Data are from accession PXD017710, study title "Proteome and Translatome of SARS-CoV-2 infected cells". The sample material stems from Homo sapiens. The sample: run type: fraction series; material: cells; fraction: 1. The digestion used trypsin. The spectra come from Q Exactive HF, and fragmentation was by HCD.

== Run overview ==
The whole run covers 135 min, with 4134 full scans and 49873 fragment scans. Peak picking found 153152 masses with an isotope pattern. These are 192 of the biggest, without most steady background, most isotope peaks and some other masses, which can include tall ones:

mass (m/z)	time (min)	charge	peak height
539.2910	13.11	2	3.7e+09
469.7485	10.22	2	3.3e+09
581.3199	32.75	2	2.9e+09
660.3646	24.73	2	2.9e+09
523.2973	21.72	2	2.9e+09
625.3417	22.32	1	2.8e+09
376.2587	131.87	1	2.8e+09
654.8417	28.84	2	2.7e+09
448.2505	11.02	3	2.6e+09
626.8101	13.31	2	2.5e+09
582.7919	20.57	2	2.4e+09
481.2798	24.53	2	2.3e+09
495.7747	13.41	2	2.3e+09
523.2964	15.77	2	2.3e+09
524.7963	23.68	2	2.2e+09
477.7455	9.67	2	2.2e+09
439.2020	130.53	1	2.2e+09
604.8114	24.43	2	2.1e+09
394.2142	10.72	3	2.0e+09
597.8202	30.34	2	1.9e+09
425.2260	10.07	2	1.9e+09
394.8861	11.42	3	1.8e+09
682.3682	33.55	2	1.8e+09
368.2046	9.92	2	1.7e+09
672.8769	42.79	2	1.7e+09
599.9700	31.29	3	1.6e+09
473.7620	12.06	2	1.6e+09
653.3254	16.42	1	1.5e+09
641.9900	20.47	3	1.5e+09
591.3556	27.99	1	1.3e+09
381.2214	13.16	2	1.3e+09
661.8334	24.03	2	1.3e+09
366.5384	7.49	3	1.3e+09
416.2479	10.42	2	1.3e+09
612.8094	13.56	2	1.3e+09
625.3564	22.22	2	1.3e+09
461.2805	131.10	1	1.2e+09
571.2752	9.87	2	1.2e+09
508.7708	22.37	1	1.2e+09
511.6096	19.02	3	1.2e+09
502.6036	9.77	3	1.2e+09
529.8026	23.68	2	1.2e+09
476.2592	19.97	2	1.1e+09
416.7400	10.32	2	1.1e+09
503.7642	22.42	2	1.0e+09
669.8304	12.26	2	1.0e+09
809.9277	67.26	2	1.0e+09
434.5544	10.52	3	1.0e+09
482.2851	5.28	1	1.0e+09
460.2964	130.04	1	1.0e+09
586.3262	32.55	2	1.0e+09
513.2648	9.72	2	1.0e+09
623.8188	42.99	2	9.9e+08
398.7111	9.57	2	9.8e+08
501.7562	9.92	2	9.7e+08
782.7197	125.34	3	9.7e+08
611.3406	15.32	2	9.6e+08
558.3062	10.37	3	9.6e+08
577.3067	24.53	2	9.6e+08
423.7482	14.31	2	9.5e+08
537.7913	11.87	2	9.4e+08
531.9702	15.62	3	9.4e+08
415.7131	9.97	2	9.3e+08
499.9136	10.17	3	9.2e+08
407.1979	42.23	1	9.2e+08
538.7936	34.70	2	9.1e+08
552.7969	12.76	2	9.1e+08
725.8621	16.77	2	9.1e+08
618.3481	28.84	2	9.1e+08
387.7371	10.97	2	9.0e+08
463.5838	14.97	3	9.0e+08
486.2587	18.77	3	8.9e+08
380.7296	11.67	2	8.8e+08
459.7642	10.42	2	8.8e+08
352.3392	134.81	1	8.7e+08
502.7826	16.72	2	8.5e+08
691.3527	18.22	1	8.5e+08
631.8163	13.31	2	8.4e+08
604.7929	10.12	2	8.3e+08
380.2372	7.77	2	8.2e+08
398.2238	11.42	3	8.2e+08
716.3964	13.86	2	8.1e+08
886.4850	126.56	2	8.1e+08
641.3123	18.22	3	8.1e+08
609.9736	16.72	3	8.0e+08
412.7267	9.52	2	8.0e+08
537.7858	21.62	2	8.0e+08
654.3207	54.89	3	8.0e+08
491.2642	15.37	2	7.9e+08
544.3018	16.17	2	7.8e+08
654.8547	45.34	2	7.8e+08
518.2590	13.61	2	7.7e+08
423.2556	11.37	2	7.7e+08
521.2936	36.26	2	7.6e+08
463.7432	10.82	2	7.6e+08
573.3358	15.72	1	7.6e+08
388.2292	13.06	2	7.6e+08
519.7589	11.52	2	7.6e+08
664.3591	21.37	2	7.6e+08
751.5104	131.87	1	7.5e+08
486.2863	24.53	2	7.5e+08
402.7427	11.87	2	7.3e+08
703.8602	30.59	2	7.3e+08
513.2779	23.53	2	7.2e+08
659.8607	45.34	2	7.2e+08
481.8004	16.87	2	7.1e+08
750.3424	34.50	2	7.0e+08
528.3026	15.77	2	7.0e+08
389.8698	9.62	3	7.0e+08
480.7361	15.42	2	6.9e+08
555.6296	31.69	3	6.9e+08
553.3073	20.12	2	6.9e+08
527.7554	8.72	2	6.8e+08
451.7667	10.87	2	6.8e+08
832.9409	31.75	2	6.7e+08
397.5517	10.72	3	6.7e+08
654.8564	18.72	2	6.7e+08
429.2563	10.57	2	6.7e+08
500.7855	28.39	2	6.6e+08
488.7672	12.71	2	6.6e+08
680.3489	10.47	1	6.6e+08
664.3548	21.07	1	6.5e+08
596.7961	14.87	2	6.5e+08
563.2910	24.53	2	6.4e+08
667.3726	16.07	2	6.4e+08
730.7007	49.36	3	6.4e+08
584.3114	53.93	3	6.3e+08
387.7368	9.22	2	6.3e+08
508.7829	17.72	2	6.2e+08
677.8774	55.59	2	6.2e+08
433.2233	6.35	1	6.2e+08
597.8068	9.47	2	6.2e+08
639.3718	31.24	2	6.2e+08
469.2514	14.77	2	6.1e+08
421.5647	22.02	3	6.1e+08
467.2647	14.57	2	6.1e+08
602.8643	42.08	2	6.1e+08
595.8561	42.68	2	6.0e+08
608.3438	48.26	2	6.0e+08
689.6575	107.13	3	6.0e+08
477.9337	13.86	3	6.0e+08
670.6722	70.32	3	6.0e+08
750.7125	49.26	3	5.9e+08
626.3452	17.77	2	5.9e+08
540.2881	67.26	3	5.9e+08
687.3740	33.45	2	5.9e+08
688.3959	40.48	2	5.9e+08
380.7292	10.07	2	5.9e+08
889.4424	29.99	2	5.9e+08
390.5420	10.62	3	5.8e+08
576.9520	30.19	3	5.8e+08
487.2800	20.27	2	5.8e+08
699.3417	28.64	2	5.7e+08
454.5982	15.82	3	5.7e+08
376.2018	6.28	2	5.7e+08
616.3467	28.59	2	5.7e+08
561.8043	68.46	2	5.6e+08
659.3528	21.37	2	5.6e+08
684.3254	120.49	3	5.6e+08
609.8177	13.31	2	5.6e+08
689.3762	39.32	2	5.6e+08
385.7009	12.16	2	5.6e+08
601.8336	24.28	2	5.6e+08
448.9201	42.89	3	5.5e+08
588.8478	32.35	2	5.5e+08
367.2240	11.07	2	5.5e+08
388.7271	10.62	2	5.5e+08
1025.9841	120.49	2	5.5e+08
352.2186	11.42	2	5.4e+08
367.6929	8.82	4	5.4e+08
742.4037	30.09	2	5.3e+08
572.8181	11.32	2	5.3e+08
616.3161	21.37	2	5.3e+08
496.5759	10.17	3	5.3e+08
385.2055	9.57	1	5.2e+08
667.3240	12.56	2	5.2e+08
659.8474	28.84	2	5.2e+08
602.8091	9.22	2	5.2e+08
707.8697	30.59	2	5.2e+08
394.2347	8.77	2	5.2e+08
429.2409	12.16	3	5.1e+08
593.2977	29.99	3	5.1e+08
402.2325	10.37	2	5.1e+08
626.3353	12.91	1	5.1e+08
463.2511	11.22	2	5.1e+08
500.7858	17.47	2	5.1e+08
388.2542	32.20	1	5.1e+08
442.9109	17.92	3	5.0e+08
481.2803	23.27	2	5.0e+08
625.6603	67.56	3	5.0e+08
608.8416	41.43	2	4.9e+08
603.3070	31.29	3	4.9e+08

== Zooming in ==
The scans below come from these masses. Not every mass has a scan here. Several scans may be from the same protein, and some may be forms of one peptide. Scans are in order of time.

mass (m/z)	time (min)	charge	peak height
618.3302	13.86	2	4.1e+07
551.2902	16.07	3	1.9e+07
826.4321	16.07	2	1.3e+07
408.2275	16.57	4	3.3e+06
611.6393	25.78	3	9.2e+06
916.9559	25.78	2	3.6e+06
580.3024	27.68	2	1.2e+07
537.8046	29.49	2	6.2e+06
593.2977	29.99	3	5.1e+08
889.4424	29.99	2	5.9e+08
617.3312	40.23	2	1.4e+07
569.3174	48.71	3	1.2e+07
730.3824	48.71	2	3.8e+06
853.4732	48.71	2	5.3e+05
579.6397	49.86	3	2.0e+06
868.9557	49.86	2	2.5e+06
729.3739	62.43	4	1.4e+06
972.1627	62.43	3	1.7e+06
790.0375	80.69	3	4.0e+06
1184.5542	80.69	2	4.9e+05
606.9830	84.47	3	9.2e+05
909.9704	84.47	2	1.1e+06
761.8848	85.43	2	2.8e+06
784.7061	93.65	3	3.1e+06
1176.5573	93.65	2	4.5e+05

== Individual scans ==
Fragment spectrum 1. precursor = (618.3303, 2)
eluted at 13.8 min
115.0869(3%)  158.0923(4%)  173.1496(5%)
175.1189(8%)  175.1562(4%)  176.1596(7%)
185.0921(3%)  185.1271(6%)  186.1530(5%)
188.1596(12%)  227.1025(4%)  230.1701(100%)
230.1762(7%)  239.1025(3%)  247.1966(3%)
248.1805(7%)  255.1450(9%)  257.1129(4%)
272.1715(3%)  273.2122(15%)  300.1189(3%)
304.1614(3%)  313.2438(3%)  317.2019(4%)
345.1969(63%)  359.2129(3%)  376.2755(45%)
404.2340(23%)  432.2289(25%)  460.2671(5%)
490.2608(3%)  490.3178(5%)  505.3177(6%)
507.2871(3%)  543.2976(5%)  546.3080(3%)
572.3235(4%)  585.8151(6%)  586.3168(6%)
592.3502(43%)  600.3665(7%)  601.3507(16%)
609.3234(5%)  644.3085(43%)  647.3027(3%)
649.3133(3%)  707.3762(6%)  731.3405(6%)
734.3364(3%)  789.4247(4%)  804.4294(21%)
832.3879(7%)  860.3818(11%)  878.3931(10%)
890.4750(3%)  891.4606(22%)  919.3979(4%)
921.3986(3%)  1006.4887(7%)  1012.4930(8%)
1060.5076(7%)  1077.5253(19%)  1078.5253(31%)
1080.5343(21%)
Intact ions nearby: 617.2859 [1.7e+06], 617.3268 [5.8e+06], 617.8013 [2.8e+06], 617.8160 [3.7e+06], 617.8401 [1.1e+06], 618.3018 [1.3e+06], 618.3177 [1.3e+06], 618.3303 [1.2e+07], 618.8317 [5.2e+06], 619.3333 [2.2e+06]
Explained peaks: 185.0921 = int SP; 230.1701 = tag ion; 300.1189 = int SPD; 317.2019 = a1; 345.1969 = b1; 376.2755 = y1; 404.2340 = a2; 432.2289 = b2; 505.3177 = y2; 592.3502 = y3; 609.3234 = precursor-H2O++; 644.3085 = b4; 707.3762 = y4; 731.3405 = b5; 804.4294 = y5; 832.3879 = a6; 860.3818 = b6; 891.4606 = y6
Candidate sequences:
  [TMT6plex]-DSPDSEK[TMT6plex]: almost certain, 99%

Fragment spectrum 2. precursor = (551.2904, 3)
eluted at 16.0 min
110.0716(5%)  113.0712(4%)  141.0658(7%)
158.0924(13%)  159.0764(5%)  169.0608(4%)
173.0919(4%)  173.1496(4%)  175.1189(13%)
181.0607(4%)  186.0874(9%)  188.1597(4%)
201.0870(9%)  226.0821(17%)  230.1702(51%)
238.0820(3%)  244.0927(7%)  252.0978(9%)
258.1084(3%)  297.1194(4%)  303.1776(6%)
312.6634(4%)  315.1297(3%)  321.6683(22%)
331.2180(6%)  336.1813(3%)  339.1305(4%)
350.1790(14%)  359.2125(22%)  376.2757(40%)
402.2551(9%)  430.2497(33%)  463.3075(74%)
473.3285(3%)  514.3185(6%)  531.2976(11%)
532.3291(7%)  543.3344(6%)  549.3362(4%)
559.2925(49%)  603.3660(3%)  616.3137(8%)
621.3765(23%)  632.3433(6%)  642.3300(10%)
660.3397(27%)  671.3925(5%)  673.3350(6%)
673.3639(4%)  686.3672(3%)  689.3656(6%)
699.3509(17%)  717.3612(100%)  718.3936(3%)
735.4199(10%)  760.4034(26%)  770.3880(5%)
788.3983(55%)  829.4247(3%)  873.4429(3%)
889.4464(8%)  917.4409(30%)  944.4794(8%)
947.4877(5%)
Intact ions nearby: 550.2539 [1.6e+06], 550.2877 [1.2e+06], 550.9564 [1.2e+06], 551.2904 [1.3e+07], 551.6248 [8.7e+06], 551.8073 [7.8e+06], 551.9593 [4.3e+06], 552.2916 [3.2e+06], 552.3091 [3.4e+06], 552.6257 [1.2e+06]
Explained peaks: 141.0658 = int TG-H2O; 158.0924 = int NA-CO; 159.0764 = int TG; 173.0919 = int AE-CO; 186.0874 = int NA; 201.0870 = int AE; 226.0821 = int EN-H2O; 230.1702 = tag ion; 244.0927 = int EN; 258.1084 = int GAE; 297.1194 = int AEN-H2O; 315.1297 = int AEN; 331.2180 = a1; 359.2125 = b1; 376.2757 = y1; 402.2551 = a2; 430.2497 = b2; 463.3075 = y2; 531.2976 = a3; 532.3291 = y3-H2O; 559.2925 = b3; 603.3660 = y4-H2O; 621.3765 = y4; 632.3433 = a4; 642.3300 = b4-H2O; 660.3397 = b4; 689.3656 = a5; 699.3509 = b5-H2O; 717.3612 = b5; 718.3936 = y5-NH3; 735.4199 = y5; 760.4034 = a6; 770.3880 = b6-H2O; 788.3983 = b6; 889.4464 = a7; 917.4409 = b7
Candidate sequences:
  [TMT6plex]-EAETGAENASSK[TMT6plex]: almost certain, 99%

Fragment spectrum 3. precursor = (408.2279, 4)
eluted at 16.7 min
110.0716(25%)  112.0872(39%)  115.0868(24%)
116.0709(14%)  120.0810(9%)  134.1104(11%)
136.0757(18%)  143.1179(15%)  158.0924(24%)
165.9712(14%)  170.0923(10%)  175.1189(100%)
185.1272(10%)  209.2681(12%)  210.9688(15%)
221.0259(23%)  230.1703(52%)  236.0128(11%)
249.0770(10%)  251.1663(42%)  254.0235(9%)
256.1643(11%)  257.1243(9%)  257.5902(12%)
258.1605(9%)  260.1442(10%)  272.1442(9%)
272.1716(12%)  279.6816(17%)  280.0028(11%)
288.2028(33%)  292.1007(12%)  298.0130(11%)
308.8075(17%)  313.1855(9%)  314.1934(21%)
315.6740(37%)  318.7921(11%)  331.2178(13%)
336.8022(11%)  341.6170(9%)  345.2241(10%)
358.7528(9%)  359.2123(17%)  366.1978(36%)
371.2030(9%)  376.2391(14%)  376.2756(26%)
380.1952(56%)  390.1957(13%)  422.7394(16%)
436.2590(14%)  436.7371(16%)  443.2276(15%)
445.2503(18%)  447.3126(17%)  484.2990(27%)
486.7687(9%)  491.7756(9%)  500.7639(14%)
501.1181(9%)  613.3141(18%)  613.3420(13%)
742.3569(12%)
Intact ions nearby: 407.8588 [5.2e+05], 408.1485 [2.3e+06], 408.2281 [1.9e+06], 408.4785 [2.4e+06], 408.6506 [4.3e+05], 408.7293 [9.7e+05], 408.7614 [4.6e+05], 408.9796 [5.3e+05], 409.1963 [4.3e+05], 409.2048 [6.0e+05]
Explained peaks: 112.0872 = imm(R-NH3); 158.0924 = y1-NH3; 175.1189 = y1; 230.1703 = tag ion; 251.1663 = y4++; 258.1605 = b2++; 314.1934 = y2-NH3; 315.6740 = b3++; 331.2178 = y2; 359.2123 = b1; 371.2030 = y6-NH3++; 380.1952 = b4++; 436.2590 = y7++; 436.7371 = b5++; 484.2990 = y4-NH3; 491.7756 = y8-H2O++; 500.7639 = b6++; 613.3141 = b3-NH3; 613.3420 = y5-NH3; 742.3569 = b4-NH3
Candidate sequences:
  [TMT6plex]-ERDELQEGLRR: almost certain, 99%

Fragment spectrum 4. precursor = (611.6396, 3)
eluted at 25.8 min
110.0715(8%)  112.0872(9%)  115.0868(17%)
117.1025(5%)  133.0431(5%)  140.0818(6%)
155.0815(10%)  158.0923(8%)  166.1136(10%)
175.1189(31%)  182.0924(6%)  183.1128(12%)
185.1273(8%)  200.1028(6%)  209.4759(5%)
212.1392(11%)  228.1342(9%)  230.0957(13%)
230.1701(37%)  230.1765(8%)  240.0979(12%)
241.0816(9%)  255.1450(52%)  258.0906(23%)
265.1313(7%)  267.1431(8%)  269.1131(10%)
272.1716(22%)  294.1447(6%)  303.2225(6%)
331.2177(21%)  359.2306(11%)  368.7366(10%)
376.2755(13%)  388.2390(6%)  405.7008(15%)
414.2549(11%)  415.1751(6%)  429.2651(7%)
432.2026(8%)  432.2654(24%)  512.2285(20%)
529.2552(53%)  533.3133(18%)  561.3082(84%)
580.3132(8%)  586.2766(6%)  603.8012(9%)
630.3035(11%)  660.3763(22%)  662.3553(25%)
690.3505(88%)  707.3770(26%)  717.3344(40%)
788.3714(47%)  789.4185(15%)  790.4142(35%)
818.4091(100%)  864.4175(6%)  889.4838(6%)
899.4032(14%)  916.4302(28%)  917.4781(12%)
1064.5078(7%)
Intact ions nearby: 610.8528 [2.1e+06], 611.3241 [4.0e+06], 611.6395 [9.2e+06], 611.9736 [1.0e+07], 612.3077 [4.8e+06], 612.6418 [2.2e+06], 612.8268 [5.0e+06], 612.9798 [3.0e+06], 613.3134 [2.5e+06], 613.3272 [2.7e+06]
Explained peaks: 112.0872 = imm(R-NH3); 133.0431 = imm(C(cam)); 158.0923 = y1-NH3; 175.1189 = y1; 200.1028 = int QA; 228.1342 = int QV; 230.0957 = int PC[Carbamidomethyl]-CO; 230.1701 = tag ion; 255.1450 = y2-NH3; 258.0906 = int PC[Carbamidomethyl]; 265.1313 = y4++; 272.1716 = y2; 303.2225 = a1; 331.2177 = b1; 414.2549 = b2-H2O; 415.1751 = y3-NH3; 432.2026 = y3; 432.2654 = b2; 512.2285 = y4-NH3; 529.2552 = y4; 533.3133 = a3; 561.3082 = b3; 630.3035 = y5; 662.3553 = a4; 690.3505 = b4; 717.3344 = y6; 788.3714 = y7; 790.4142 = a5; 818.4091 = b5; 889.4838 = a6; 899.4032 = y8-NH3; 916.4302 = y8; 917.4781 = b6
Candidate sequences:
  [TMT6plex]-TTEEQVQASTPC[Carbamidomethyl]PR: almost certain, 99%

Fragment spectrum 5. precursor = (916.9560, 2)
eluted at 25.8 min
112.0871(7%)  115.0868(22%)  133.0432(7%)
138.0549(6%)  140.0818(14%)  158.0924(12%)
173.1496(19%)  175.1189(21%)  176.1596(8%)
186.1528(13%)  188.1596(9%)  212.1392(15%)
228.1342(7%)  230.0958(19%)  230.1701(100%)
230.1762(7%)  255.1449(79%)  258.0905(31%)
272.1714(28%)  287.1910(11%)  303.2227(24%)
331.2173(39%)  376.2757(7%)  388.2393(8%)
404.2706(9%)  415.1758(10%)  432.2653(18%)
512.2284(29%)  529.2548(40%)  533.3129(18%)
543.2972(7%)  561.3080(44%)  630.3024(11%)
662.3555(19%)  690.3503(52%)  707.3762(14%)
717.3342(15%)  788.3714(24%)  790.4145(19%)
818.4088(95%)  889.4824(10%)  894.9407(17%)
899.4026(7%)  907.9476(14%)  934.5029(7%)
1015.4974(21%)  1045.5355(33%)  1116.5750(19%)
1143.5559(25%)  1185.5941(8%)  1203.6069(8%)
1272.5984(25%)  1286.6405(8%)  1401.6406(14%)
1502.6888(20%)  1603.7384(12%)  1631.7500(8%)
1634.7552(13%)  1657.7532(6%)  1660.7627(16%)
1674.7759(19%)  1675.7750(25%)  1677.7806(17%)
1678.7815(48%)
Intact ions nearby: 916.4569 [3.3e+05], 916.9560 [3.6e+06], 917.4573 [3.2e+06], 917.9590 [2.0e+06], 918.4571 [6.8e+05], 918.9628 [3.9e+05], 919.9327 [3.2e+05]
Same neutral mass as scan 4, in a different charge state and at about the same time. Shared peaks include scan 4's b4, b5, y1, y2, y4, y5, y6 and y7.
Explained peaks: 112.0871 = imm(R-NH3); 133.0432 = imm(C(cam)); 158.0924 = y1-NH3; 175.1189 = y1; 228.1342 = int QV; 230.0958 = int PC[Carbamidomethyl]-CO; 230.1701 = tag ion; 255.1449 = y2-NH3; 258.0905 = int PC[Carbamidomethyl]; 272.1714 = y2; 303.2227 = a1; 331.2173 = b1; 404.2706 = a2; 415.1758 = y3-NH3; 432.2653 = b2; 512.2284 = y4-NH3; 529.2548 = y4; 533.3129 = a3; 543.2972 = b3-H2O; 561.3080 = b3; 630.3024 = y5; 662.3555 = a4; 690.3503 = b4; 717.3342 = y6; 788.3714 = y7; 790.4145 = a5; 818.4088 = b5; 899.4026 = y8-NH3; 907.9476 = precursor-H2O++; 1015.4974 = y9; 1045.5355 = b7; 1116.5750 = b8; 1143.5559 = y10; 1185.5941 = b9-H2O; 1203.6069 = b9; 1272.5984 = y11; 1286.6405 = b10-H2O; 1401.6406 = y12; 1502.6888 = y13
Candidate sequences:
  [TMT6plex]-TTEEQVQASTPC[Carbamidomethyl]PR: almost certain, 99%

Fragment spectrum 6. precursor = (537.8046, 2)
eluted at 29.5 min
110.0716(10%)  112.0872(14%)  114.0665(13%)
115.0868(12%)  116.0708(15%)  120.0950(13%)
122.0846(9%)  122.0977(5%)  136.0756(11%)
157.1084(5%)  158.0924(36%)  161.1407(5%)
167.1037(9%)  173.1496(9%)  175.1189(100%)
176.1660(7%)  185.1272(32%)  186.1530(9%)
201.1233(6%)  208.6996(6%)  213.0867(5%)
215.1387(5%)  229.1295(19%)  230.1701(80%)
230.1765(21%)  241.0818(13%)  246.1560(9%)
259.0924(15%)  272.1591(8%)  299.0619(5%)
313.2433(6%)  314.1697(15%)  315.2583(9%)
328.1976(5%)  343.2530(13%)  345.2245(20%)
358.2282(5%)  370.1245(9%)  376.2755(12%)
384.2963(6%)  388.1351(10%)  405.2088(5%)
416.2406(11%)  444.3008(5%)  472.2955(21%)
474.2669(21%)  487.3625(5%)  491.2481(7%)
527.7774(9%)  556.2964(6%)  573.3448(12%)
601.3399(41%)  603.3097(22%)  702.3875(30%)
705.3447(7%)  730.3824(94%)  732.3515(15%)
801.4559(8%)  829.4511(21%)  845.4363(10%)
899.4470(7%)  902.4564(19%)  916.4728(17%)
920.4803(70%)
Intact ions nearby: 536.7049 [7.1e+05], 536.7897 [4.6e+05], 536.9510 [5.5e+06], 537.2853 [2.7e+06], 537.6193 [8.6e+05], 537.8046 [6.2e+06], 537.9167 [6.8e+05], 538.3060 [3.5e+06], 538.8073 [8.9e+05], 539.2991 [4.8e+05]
Explained peaks: 112.0872 = imm(R-NH3); 157.1084 = y1-H2O; 158.0924 = y1-NH3; 175.1189 = y1; 229.1295 = y2-NH3; 230.1701 = tag ion; 241.0818 = int EE-H2O; 246.1560 = y2; 259.0924 = int EE; 315.2583 = a1; 328.1976 = y3-NH3; 343.2530 = b1; 345.2245 = y3; 370.1245 = int EEE-H2O; 388.1351 = int EEE; 444.3008 = a2; 472.2955 = b2; 474.2669 = y4; 573.3448 = a3; 601.3399 = b3; 603.3097 = y5; 702.3875 = a4; 730.3824 = b4; 732.3515 = y6; 801.4559 = a5; 829.4511 = b5
Candidate sequences:
  [TMT6plex]-LEEEVAR: almost certain, 99%

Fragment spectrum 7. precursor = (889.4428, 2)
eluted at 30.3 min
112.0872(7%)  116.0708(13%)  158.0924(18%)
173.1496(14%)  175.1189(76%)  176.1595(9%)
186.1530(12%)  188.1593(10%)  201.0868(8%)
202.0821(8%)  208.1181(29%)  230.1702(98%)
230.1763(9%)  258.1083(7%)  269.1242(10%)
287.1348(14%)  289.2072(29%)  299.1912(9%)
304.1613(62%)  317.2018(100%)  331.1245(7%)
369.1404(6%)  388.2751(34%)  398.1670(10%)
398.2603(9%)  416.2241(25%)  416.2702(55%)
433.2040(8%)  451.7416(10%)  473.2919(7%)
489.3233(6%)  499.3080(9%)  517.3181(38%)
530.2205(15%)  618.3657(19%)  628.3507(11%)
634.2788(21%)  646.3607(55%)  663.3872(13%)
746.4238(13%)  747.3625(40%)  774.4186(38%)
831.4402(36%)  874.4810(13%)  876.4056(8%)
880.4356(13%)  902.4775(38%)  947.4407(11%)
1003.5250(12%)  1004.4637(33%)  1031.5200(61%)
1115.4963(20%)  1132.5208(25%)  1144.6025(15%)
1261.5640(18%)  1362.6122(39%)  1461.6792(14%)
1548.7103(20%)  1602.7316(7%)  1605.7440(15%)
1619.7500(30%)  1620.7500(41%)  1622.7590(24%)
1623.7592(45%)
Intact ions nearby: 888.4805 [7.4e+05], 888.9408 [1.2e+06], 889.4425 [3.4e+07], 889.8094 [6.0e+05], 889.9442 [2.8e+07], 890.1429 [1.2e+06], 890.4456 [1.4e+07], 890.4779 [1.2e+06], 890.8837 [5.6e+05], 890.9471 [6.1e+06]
Explained peaks: 112.0872 = imm(R-NH3); 158.0924 = y1-NH3; 175.1189 = y1; 201.0868 = int AE; 202.0821 = int SN; 230.1702 = tag ion; 258.1083 = int EQ; 287.1348 = y2-NH3; 289.2072 = a1; 304.1613 = y2; 317.2018 = b1; 331.1245 = int SNE; 388.2751 = a2; 398.2603 = b2-H2O; 416.2702 = b2; 433.2040 = y3; 489.3233 = a3; 499.3080 = b3-H2O; 517.3181 = b3; 530.2205 = y4-NH3; 618.3657 = a4; 628.3507 = b4-H2O; 634.2788 = y5; 646.3607 = b4; 746.4238 = a5; 747.3625 = y6; 774.4186 = b5; 831.4402 = b6; 874.4810 = a7; 876.4056 = y7; 880.4356 = precursor-H2O++; 902.4775 = b7; 947.4407 = y8; 1003.5250 = a8; 1004.4637 = y9; 1031.5200 = b8; 1115.4963 = y10-NH3; 1132.5208 = y10; 1144.6025 = b9; 1261.5640 = y11; 1362.6122 = y12; 1461.6792 = y13
Candidate sequences:
  [TMT6plex]-SVTEQGAELSNEER: almost certain, 99%

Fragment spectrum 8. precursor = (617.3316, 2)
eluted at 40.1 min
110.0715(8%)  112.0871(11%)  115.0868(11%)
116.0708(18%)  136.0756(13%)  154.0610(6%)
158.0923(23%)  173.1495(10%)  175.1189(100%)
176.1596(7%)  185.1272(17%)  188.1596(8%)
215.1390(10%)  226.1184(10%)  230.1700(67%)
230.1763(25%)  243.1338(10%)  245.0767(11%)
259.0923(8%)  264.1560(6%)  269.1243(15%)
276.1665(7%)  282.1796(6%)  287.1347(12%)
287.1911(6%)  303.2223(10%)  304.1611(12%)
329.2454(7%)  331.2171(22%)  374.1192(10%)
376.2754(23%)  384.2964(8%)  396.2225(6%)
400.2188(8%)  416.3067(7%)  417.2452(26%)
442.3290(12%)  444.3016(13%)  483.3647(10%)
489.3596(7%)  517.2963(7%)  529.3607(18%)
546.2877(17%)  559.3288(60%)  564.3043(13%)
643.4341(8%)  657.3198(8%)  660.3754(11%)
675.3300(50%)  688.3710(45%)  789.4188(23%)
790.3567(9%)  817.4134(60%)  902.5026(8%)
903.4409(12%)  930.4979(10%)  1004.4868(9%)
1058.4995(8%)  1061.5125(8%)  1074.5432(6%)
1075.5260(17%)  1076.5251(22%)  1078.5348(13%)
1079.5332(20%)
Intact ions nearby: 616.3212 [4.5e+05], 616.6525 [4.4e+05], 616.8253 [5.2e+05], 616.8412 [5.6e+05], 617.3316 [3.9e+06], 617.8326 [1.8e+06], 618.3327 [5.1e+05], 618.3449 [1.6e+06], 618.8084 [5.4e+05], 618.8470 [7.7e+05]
Explained peaks: 112.0871 = imm(R-NH3); 158.0923 = y1-NH3; 175.1189 = y1; 215.1390 = int EL-CO; 230.1700 = tag ion; 243.1338 = int EL; 245.0767 = int DE; 259.0923 = int EE; 287.1347 = y2-NH3; 303.2223 = a1; 304.1611 = y2; 331.2171 = b1; 374.1192 = int DEE; 400.2188 = y3-NH3; 416.3067 = a2; 417.2452 = y3; 444.3016 = b2; 546.2877 = y4; 559.3288 = b3; 657.3198 = y5-H2O; 660.3754 = a4; 675.3300 = y5; 688.3710 = b4; 789.4188 = a5; 790.3567 = y6; 817.4134 = b5; 902.5026 = a6; 903.4409 = y7; 930.4979 = b6
Candidate sequences:
  [TMT6plex]-TIDEELER: almost certain, 99%

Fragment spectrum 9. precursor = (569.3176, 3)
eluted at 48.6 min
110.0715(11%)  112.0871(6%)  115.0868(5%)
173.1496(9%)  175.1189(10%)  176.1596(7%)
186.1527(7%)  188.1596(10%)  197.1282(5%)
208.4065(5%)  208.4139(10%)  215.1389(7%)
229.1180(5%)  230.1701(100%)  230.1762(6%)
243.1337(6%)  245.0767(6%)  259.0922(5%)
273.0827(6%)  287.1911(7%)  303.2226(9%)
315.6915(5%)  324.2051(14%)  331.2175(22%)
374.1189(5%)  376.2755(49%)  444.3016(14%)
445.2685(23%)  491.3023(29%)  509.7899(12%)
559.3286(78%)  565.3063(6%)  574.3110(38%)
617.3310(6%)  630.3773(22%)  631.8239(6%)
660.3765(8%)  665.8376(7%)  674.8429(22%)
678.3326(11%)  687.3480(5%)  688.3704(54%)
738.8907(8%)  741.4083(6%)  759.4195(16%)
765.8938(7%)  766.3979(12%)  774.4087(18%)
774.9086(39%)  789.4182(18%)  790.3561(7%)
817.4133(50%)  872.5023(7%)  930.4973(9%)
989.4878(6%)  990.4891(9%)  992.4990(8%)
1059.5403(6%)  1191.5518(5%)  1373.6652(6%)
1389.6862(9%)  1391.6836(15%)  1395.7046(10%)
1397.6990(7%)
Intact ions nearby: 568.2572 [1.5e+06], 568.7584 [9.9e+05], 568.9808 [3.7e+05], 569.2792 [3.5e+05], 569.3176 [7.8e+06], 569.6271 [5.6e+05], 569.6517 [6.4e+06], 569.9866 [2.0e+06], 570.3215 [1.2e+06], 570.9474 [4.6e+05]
Relative to scan 8, this peptide measures about 472.28 Da heavier. The peaks in common include that scan's b1, b2, b3, b4, b5 and b6.
Explained peaks: 112.0871 = imm(R-NH3); 215.1389 = int EL-CO; 229.1180 = int ID; 230.1701 = tag ion; 243.1337 = int EL; 245.0767 = int DE; 259.0922 = int EE; 303.2226 = a1; 315.6915 = y3-NH3++; 324.2051 = y3++; 331.2175 = b1; 374.1189 = int DEE; 376.2755 = y1; 444.3016 = b2; 445.2685 = y5++; 491.3023 = y2; 509.7899 = y6++; 559.3286 = b3; 565.3063 = y7-H2O++; 574.3110 = y7++; 630.3773 = y3-NH3; 631.8239 = y8++; 660.3765 = a4; 665.8376 = b9++; 688.3704 = b4; 759.4195 = y4-NH3; 789.4182 = a5; 817.4133 = b5; 872.5023 = y5-NH3; 930.4973 = b6; 1059.5403 = b7
Candidate sequences:
  [TMT6plex]-TIDEELERDK[TMT6plex]: almost certain, 99%

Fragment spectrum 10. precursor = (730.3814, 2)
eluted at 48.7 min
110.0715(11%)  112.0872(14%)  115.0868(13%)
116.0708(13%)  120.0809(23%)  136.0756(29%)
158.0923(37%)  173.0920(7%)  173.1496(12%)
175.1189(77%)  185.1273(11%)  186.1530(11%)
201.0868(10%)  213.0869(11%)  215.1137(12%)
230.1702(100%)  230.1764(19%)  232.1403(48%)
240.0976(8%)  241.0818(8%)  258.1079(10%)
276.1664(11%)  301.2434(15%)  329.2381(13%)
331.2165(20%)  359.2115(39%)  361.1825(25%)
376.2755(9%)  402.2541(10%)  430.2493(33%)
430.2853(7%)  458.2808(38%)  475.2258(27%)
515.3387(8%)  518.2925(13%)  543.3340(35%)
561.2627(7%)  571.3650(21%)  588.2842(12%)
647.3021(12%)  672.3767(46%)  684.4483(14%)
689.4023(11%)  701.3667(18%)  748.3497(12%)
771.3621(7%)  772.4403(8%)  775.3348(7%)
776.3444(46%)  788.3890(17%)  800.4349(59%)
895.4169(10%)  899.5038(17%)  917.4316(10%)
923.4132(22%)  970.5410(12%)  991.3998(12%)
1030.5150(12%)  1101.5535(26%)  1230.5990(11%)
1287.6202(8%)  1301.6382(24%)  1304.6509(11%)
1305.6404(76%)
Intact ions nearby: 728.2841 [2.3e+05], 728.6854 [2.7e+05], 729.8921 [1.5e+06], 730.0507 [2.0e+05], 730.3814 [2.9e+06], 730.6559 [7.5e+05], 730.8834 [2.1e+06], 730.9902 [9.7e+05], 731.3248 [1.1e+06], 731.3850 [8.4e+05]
Explained peaks: 112.0872 = imm(R-NH3); 158.0923 = y1-NH3; 173.0920 = int AE-CO; 175.1189 = y1; 185.1273 = int AL; 201.0868 = int AE; 215.1137 = y2-NH3; 230.1702 = tag ion; 232.1403 = y2; 240.0976 = int EQ-H2O; 258.1079 = int EQ; 331.2165 = a1; 359.2115 = b1; 361.1825 = y3; 402.2541 = a2; 430.2493 = b2; 515.3387 = a3; 543.3340 = b3; 561.2627 = y5; 672.3767 = b4; 771.3621 = y7-NH3; 772.4403 = a5; 788.3890 = y7; 800.4349 = b5; 899.5038 = b6; 917.4316 = y8; 970.5410 = b7; 1030.5150 = y9; 1101.5535 = y10
Candidate sequences:
  [TMT6plex]-EALEQVAEEGR: almost certain, 99%

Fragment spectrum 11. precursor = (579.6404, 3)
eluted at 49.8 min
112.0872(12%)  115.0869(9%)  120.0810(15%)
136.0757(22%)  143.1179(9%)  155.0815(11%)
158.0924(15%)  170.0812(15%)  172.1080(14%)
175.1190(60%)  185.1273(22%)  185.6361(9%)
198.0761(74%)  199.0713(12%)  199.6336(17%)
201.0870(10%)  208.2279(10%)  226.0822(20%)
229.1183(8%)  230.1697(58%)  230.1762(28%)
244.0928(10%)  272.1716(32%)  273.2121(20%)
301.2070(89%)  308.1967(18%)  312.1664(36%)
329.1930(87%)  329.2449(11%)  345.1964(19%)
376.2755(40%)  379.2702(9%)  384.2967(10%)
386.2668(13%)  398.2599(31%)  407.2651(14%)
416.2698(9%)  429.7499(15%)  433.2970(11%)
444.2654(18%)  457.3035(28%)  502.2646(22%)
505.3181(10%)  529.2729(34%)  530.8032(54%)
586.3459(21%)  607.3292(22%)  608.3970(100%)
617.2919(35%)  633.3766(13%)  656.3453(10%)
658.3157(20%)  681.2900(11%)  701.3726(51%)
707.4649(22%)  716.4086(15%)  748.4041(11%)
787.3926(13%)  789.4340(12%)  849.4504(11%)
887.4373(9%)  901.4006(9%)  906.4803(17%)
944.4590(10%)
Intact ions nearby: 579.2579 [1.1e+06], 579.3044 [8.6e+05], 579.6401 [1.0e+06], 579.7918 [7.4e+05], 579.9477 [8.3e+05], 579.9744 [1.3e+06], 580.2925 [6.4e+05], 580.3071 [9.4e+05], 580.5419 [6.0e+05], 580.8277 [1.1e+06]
Explained peaks: 112.0872 = imm(R-NH3); 158.0924 = y1-NH3; 175.1190 = y1; 230.1697 = tag ion; 273.2121 = a1; 301.2070 = b1; 308.1967 = int PPL; 312.1664 = y3-NH3; 329.1930 = y3; 398.2599 = b2; 407.2651 = int PPLV; 529.2729 = y5; 608.3970 = b4; 658.3157 = y6; 707.4649 = b5; 901.4006 = y8
Candidate sequences:
  [TMT6plex]-APPLVENEEAEPGR: almost certain, 99%

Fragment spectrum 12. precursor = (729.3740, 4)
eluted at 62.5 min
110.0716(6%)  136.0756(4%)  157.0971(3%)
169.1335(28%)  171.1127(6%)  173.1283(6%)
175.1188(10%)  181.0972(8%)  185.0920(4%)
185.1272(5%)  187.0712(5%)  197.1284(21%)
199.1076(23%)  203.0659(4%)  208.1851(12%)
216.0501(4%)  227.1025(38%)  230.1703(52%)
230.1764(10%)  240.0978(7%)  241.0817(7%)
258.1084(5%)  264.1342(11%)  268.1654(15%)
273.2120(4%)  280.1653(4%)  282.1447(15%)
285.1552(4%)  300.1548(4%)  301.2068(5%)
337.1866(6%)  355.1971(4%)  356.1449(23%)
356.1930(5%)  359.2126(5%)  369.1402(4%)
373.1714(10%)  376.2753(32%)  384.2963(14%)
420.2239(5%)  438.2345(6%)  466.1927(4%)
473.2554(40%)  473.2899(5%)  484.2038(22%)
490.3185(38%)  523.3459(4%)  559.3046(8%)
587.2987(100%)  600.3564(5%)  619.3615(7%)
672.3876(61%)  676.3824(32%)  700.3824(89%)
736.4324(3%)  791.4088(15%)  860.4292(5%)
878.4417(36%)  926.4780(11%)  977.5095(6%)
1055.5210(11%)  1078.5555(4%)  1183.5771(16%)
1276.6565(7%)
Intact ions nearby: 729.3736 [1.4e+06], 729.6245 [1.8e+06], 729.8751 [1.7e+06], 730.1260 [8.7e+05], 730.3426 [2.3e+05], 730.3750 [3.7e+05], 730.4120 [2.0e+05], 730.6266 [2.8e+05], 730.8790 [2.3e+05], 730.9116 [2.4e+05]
Explained peaks: 169.1335 = int PV-CO; 171.1127 = int VA; 181.0972 = int TP-H2O; 187.0712 = int GE; 197.1284 = int PV; 199.1076 = int TP; 203.0659 = int SD; 227.1025 = int PE; 230.1703 = tag ion; 240.0978 = int EQ-H2O; 258.1084 = int EQ; 268.1654 = int PVA; 273.2120 = a1; 282.1447 = int TPT-H2O; 300.1548 = int TPT; 301.2068 = b1; 355.1971 = int PVAS; 356.1449 = int PEE; 376.2753 = y1; 473.2554 = b3; 473.2899 = y2-NH3; 484.2038 = int PEEQ; 490.3185 = y2; 559.3046 = a4; 587.2987 = b4; 619.3615 = y3; 672.3876 = a5; 676.3824 = y4; 700.3824 = b5; 791.4088 = y5; 860.4292 = y6-H2O; 878.4417 = y6; 926.4780 = b7; 977.5095 = y7; 1055.5210 = b8; 1078.5555 = y8; 1183.5771 = b9; 1276.6565 = y10
Candidate sequences:
  [TMT6plex]-AGDNIPEEQPVASTPTTVSDGENK[TMT6plex]: almost certain, 99%

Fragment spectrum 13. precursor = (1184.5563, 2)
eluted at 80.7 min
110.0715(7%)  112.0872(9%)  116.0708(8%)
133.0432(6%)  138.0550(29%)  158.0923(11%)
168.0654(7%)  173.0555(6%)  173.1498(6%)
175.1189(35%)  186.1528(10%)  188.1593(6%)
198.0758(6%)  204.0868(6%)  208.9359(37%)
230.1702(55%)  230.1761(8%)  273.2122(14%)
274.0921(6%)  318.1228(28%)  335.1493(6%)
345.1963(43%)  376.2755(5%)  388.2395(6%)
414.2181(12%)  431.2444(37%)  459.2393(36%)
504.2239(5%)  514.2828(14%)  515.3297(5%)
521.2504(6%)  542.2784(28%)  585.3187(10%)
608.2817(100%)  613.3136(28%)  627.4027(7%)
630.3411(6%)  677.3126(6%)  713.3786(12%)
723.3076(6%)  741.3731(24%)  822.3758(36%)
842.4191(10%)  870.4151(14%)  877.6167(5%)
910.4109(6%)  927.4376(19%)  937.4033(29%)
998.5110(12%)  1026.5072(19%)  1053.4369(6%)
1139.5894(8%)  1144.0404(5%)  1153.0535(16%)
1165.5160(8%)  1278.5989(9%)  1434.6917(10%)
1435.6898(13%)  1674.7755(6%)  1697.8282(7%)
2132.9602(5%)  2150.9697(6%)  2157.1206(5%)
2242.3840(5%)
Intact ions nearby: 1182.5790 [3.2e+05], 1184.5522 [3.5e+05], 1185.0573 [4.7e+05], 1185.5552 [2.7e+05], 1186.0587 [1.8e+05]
Explained peaks: 112.0872 = imm(R-NH3); 133.0432 = imm(C(cam)); 158.0923 = y1-NH3; 175.1189 = y1; 230.1702 = tag ion; 318.1228 = y2-NH3; 335.1493 = y2; 345.1963 = b1; 431.2444 = a2; 459.2393 = b2; 504.2239 = y4-NH3; 521.2504 = y4; 542.2784 = b3-CH4SO; 608.2817 = y5; 613.3136 = b4-CH4SO; 677.3126 = b4; 723.3076 = y6; 741.3731 = b5-CH4SO; 822.3758 = y7; 870.4151 = b6-CH4SO; 927.4376 = b7-CH4SO; 937.4033 = y8; 1026.5072 = b8-CH4SO; 1139.5894 = b9-CH4SO; 1165.5160 = y10; 1278.5989 = y11; 1434.6917 = y13; 1435.6898 = y13 iso1; 1674.7755 = y15-NH3
Candidate sequences:
  [TMT6plex]-DNM[Oxidation]AQEGVILDDVDSSVC[Carbamidomethyl]R: almost certain, 99%

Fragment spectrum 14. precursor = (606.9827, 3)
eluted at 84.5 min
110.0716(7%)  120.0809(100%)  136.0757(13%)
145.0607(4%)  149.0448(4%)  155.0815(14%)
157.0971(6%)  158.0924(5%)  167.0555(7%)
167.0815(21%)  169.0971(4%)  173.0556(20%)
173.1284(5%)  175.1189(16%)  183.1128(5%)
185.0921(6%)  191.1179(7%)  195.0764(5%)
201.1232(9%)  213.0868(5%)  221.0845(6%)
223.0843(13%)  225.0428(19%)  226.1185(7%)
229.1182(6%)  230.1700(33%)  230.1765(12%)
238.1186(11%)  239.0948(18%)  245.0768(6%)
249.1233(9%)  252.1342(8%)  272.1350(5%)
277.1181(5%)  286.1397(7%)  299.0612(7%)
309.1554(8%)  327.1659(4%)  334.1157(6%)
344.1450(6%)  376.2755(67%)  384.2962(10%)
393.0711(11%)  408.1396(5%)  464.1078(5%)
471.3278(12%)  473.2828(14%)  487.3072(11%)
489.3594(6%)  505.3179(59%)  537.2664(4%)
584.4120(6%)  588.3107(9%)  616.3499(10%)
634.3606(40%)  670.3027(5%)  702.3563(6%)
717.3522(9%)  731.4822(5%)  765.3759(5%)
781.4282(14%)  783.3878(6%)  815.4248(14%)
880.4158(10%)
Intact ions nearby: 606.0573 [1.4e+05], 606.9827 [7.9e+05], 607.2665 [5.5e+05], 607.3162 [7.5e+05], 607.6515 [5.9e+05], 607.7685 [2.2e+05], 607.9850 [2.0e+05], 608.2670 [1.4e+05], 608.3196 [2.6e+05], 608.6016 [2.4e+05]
Explained peaks: 120.0809 = imm(F); 155.0815 = b2; 157.0971 = int PS-CO; 167.0815 = int PS-H2O; 169.0971 = int PA; 173.1284 = int TV-CO; 183.1128 = int TV-H2O; 185.0921 = int PS; 201.1232 = int TV; 226.1185 = b3; 229.1182 = int VE; 230.1700 = tag ion; 245.0768 = int ED; 249.1233 = int FE-CO; 277.1181 = int FE; 309.1554 = b4-H2O; 327.1659 = b4; 344.1450 = int VED; 376.2755 = y1; 487.3072 = y2-H2O; 505.3179 = y2; 537.2664 = b6-H2O; 616.3499 = y3-H2O; 634.3606 = y3; 670.3027 = b7; 765.3759 = b8-H2O; 781.4282 = y4; 783.3878 = b8
Candidate sequences:
  GPATVEDLPSAFEEK[TMT6plex]: almost certain, 99%

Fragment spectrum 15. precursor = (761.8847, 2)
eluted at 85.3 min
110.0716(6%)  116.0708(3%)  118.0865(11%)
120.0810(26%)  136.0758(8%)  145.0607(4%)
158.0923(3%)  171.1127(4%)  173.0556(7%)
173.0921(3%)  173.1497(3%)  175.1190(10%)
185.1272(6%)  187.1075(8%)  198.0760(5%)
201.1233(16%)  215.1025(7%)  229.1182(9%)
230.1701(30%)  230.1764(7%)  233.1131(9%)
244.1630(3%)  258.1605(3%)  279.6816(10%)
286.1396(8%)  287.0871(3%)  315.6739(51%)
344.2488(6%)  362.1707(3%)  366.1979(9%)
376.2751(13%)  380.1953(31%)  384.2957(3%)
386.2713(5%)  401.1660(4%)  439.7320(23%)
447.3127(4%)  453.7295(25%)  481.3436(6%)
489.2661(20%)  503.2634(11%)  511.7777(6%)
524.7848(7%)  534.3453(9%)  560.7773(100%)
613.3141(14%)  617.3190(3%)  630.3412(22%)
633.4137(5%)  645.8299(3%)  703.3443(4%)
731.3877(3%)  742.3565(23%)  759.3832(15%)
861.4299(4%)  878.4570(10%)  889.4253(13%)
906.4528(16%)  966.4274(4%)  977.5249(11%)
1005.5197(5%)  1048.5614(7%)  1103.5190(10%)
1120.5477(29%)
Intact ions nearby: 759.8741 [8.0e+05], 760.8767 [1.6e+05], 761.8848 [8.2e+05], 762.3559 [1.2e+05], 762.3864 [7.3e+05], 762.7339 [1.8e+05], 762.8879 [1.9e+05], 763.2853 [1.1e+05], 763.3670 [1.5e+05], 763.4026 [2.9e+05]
Explained peaks: 118.0865 = y1; 120.0810 = imm(F); 145.0607 = int GD-CO; 171.1127 = int LG; 173.0556 = int GD; 201.1233 = int DL-CO; 215.1025 = y2-H2O; 229.1182 = int DL; 230.1701 = tag ion; 233.1131 = y2; 286.1396 = int DLG; 362.1707 = int FVD; 386.2713 = b1; 401.1660 = int DLGD; 453.7295 = b5++; 503.2634 = b6++; 560.7773 = b7++; 613.3141 = b3-NH3; 617.3190 = y6; 630.3412 = b3; 645.8299 = b9++; 703.3443 = b10++; 731.3877 = a4; 742.3565 = b4-NH3; 759.3832 = b4; 878.4570 = a5; 889.4253 = b5-NH3; 906.4528 = b5; 977.5249 = a6; 1005.5197 = b6; 1103.5190 = b7-NH3; 1120.5477 = b7
Candidate sequences:
  [TMT6plex]-REDEFVDLGDV: almost certain, 99%

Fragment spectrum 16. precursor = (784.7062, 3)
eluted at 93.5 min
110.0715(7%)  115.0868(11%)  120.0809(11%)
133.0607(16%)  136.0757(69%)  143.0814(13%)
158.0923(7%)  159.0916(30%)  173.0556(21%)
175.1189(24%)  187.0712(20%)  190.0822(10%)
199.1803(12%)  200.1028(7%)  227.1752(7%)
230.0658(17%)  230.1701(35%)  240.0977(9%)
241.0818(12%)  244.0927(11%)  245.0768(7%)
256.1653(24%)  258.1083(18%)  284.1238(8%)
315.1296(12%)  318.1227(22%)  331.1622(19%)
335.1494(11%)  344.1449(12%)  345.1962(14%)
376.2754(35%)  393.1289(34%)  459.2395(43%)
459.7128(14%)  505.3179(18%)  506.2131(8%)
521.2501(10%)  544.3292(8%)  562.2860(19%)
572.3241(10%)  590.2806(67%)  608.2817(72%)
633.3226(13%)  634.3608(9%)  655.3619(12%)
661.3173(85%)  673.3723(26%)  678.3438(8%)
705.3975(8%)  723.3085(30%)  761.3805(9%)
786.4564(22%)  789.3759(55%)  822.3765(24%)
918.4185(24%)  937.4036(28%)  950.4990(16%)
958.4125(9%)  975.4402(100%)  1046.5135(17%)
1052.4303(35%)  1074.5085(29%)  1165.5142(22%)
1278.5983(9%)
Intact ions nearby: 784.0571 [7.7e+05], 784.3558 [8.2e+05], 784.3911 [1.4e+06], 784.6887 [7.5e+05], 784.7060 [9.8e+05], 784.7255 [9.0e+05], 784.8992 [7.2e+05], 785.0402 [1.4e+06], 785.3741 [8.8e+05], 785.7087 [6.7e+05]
Compared with scan 13, the neutral mass is about 16.00 Da lighter. Shared peaks include that scan's y2, y4, y5, y6, y7, y8, y10 and y11. Moved by the same mass: scan 13's b4 to 661.3173.
Explained peaks: 158.0923 = y1-NH3; 175.1189 = y1; 187.0712 = int EG; 199.1803 = int IL-CO; 200.1028 = int AQ; 227.1752 = int IL; 230.1701 = tag ion; 240.0977 = int QE-H2O; 258.1083 = int QE; 315.1296 = int QEG; 318.1227 = y2-NH3; 335.1494 = y2; 344.1449 = int LDD; 345.1962 = b1; 459.2395 = b2; 521.2501 = y4; 562.2860 = a3; 590.2806 = b3; 608.2817 = y5; 633.3226 = a4; 661.3173 = b4; 723.3085 = y6; 761.3805 = a5; 789.3759 = b5; 822.3765 = y7; 918.4185 = b6; 937.4036 = y8; 958.4125 = b7-NH3; 975.4402 = b7; 1046.5135 = a8; 1052.4303 = y9; 1074.5085 = b8; 1165.5142 = y10; 1278.5983 = y11
Candidate sequences:
  [TMT6plex]-DNMAQEGVILDDVDSSVC[Carbamidomethyl]R: almost certain, 99%

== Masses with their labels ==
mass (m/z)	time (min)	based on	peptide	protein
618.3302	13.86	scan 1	[TMT6plex]-DSPDSEK[TMT6plex]	PKP3
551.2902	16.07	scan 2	[TMT6plex]-EAETGAENASSK[TMT6plex]	GAK
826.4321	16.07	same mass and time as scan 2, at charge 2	[TMT6plex]-EAETGAENASSK[TMT6plex]	GAK
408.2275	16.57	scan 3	[TMT6plex]-ERDELQEGLRR	RABEP2
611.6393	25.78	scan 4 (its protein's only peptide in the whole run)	[TMT6plex]-TTEEQVQASTPC[Carbamidomethyl]PR	BOP1 (rests on one peptide)
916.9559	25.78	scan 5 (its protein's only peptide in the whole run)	[TMT6plex]-TTEEQVQASTPC[Carbamidomethyl]PR	BOP1 (rests on one peptide)
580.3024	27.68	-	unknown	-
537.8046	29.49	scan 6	[TMT6plex]-LEEEVAR	ITPRIP
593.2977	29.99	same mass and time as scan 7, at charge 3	[TMT6plex]-SVTEQGAELSNEER	YWHAZ
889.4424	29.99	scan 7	[TMT6plex]-SVTEQGAELSNEER	YWHAZ
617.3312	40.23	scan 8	[TMT6plex]-TIDEELER	TMX2
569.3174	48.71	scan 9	[TMT6plex]-TIDEELERDK[TMT6plex]	TMX2
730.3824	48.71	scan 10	[TMT6plex]-EALEQVAEEGR	ITPRIP
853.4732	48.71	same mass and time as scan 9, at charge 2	[TMT6plex]-TIDEELERDK[TMT6plex]	TMX2
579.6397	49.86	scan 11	[TMT6plex]-APPLVENEEAEPGR	GIPC1
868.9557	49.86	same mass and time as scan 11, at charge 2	[TMT6plex]-APPLVENEEAEPGR	GIPC1
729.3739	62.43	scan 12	[TMT6plex]-AGDNIPEEQPVASTPTTVSDGENK[TMT6plex]	TMX2
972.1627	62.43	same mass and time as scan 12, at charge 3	[TMT6plex]-AGDNIPEEQPVASTPTTVSDGENK[TMT6plex]	TMX2
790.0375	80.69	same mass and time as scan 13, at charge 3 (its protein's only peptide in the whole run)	[TMT6plex]-DNM[Oxidation]AQEGVILDDVDSSVC[Carbamidomethyl]R	NTMT1 (rests on one peptide)
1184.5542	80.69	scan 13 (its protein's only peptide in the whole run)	[TMT6plex]-DNM[Oxidation]AQEGVILDDVDSSVC[Carbamidomethyl]R	NTMT1 (rests on one peptide)
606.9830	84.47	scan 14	GPATVEDLPSAFEEK[TMT6plex]	GIPC1
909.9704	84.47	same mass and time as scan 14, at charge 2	GPATVEDLPSAFEEK[TMT6plex]	GIPC1
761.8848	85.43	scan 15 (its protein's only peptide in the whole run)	[TMT6plex]-REDEFVDLGDV	MTMR12 (rests on one peptide)
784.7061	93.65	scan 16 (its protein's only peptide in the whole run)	[TMT6plex]-DNMAQEGVILDDVDSSVC[Carbamidomethyl]R	NTMT1 (rests on one peptide)
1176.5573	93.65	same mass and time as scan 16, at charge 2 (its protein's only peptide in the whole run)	[TMT6plex]-DNMAQEGVILDDVDSSVC[Carbamidomethyl]R	NTMT1 (rests on one peptide)

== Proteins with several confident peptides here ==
- Scans 6 and 10: 2 peptides of Inositol 1,4,5-trisphosphate receptor-interacting protein (ITPRIP, Q8IWB1). These scans cover residues 55-61 and 67-77 of its 547 residues.
- Scans 8, 9 and 12: 3 peptides of Thioredoxin-related transmembrane protein 2 (TMX2, Q9Y320). These scans cover residues 145-154 and 270-293 of its 296 residues.
- Scans 11 and 14: 2 peptides of PDZ domain-containing protein GIPC1 (GIPC1, O14908). These scans cover residues 11-24 and 249-263 of its 333 residues.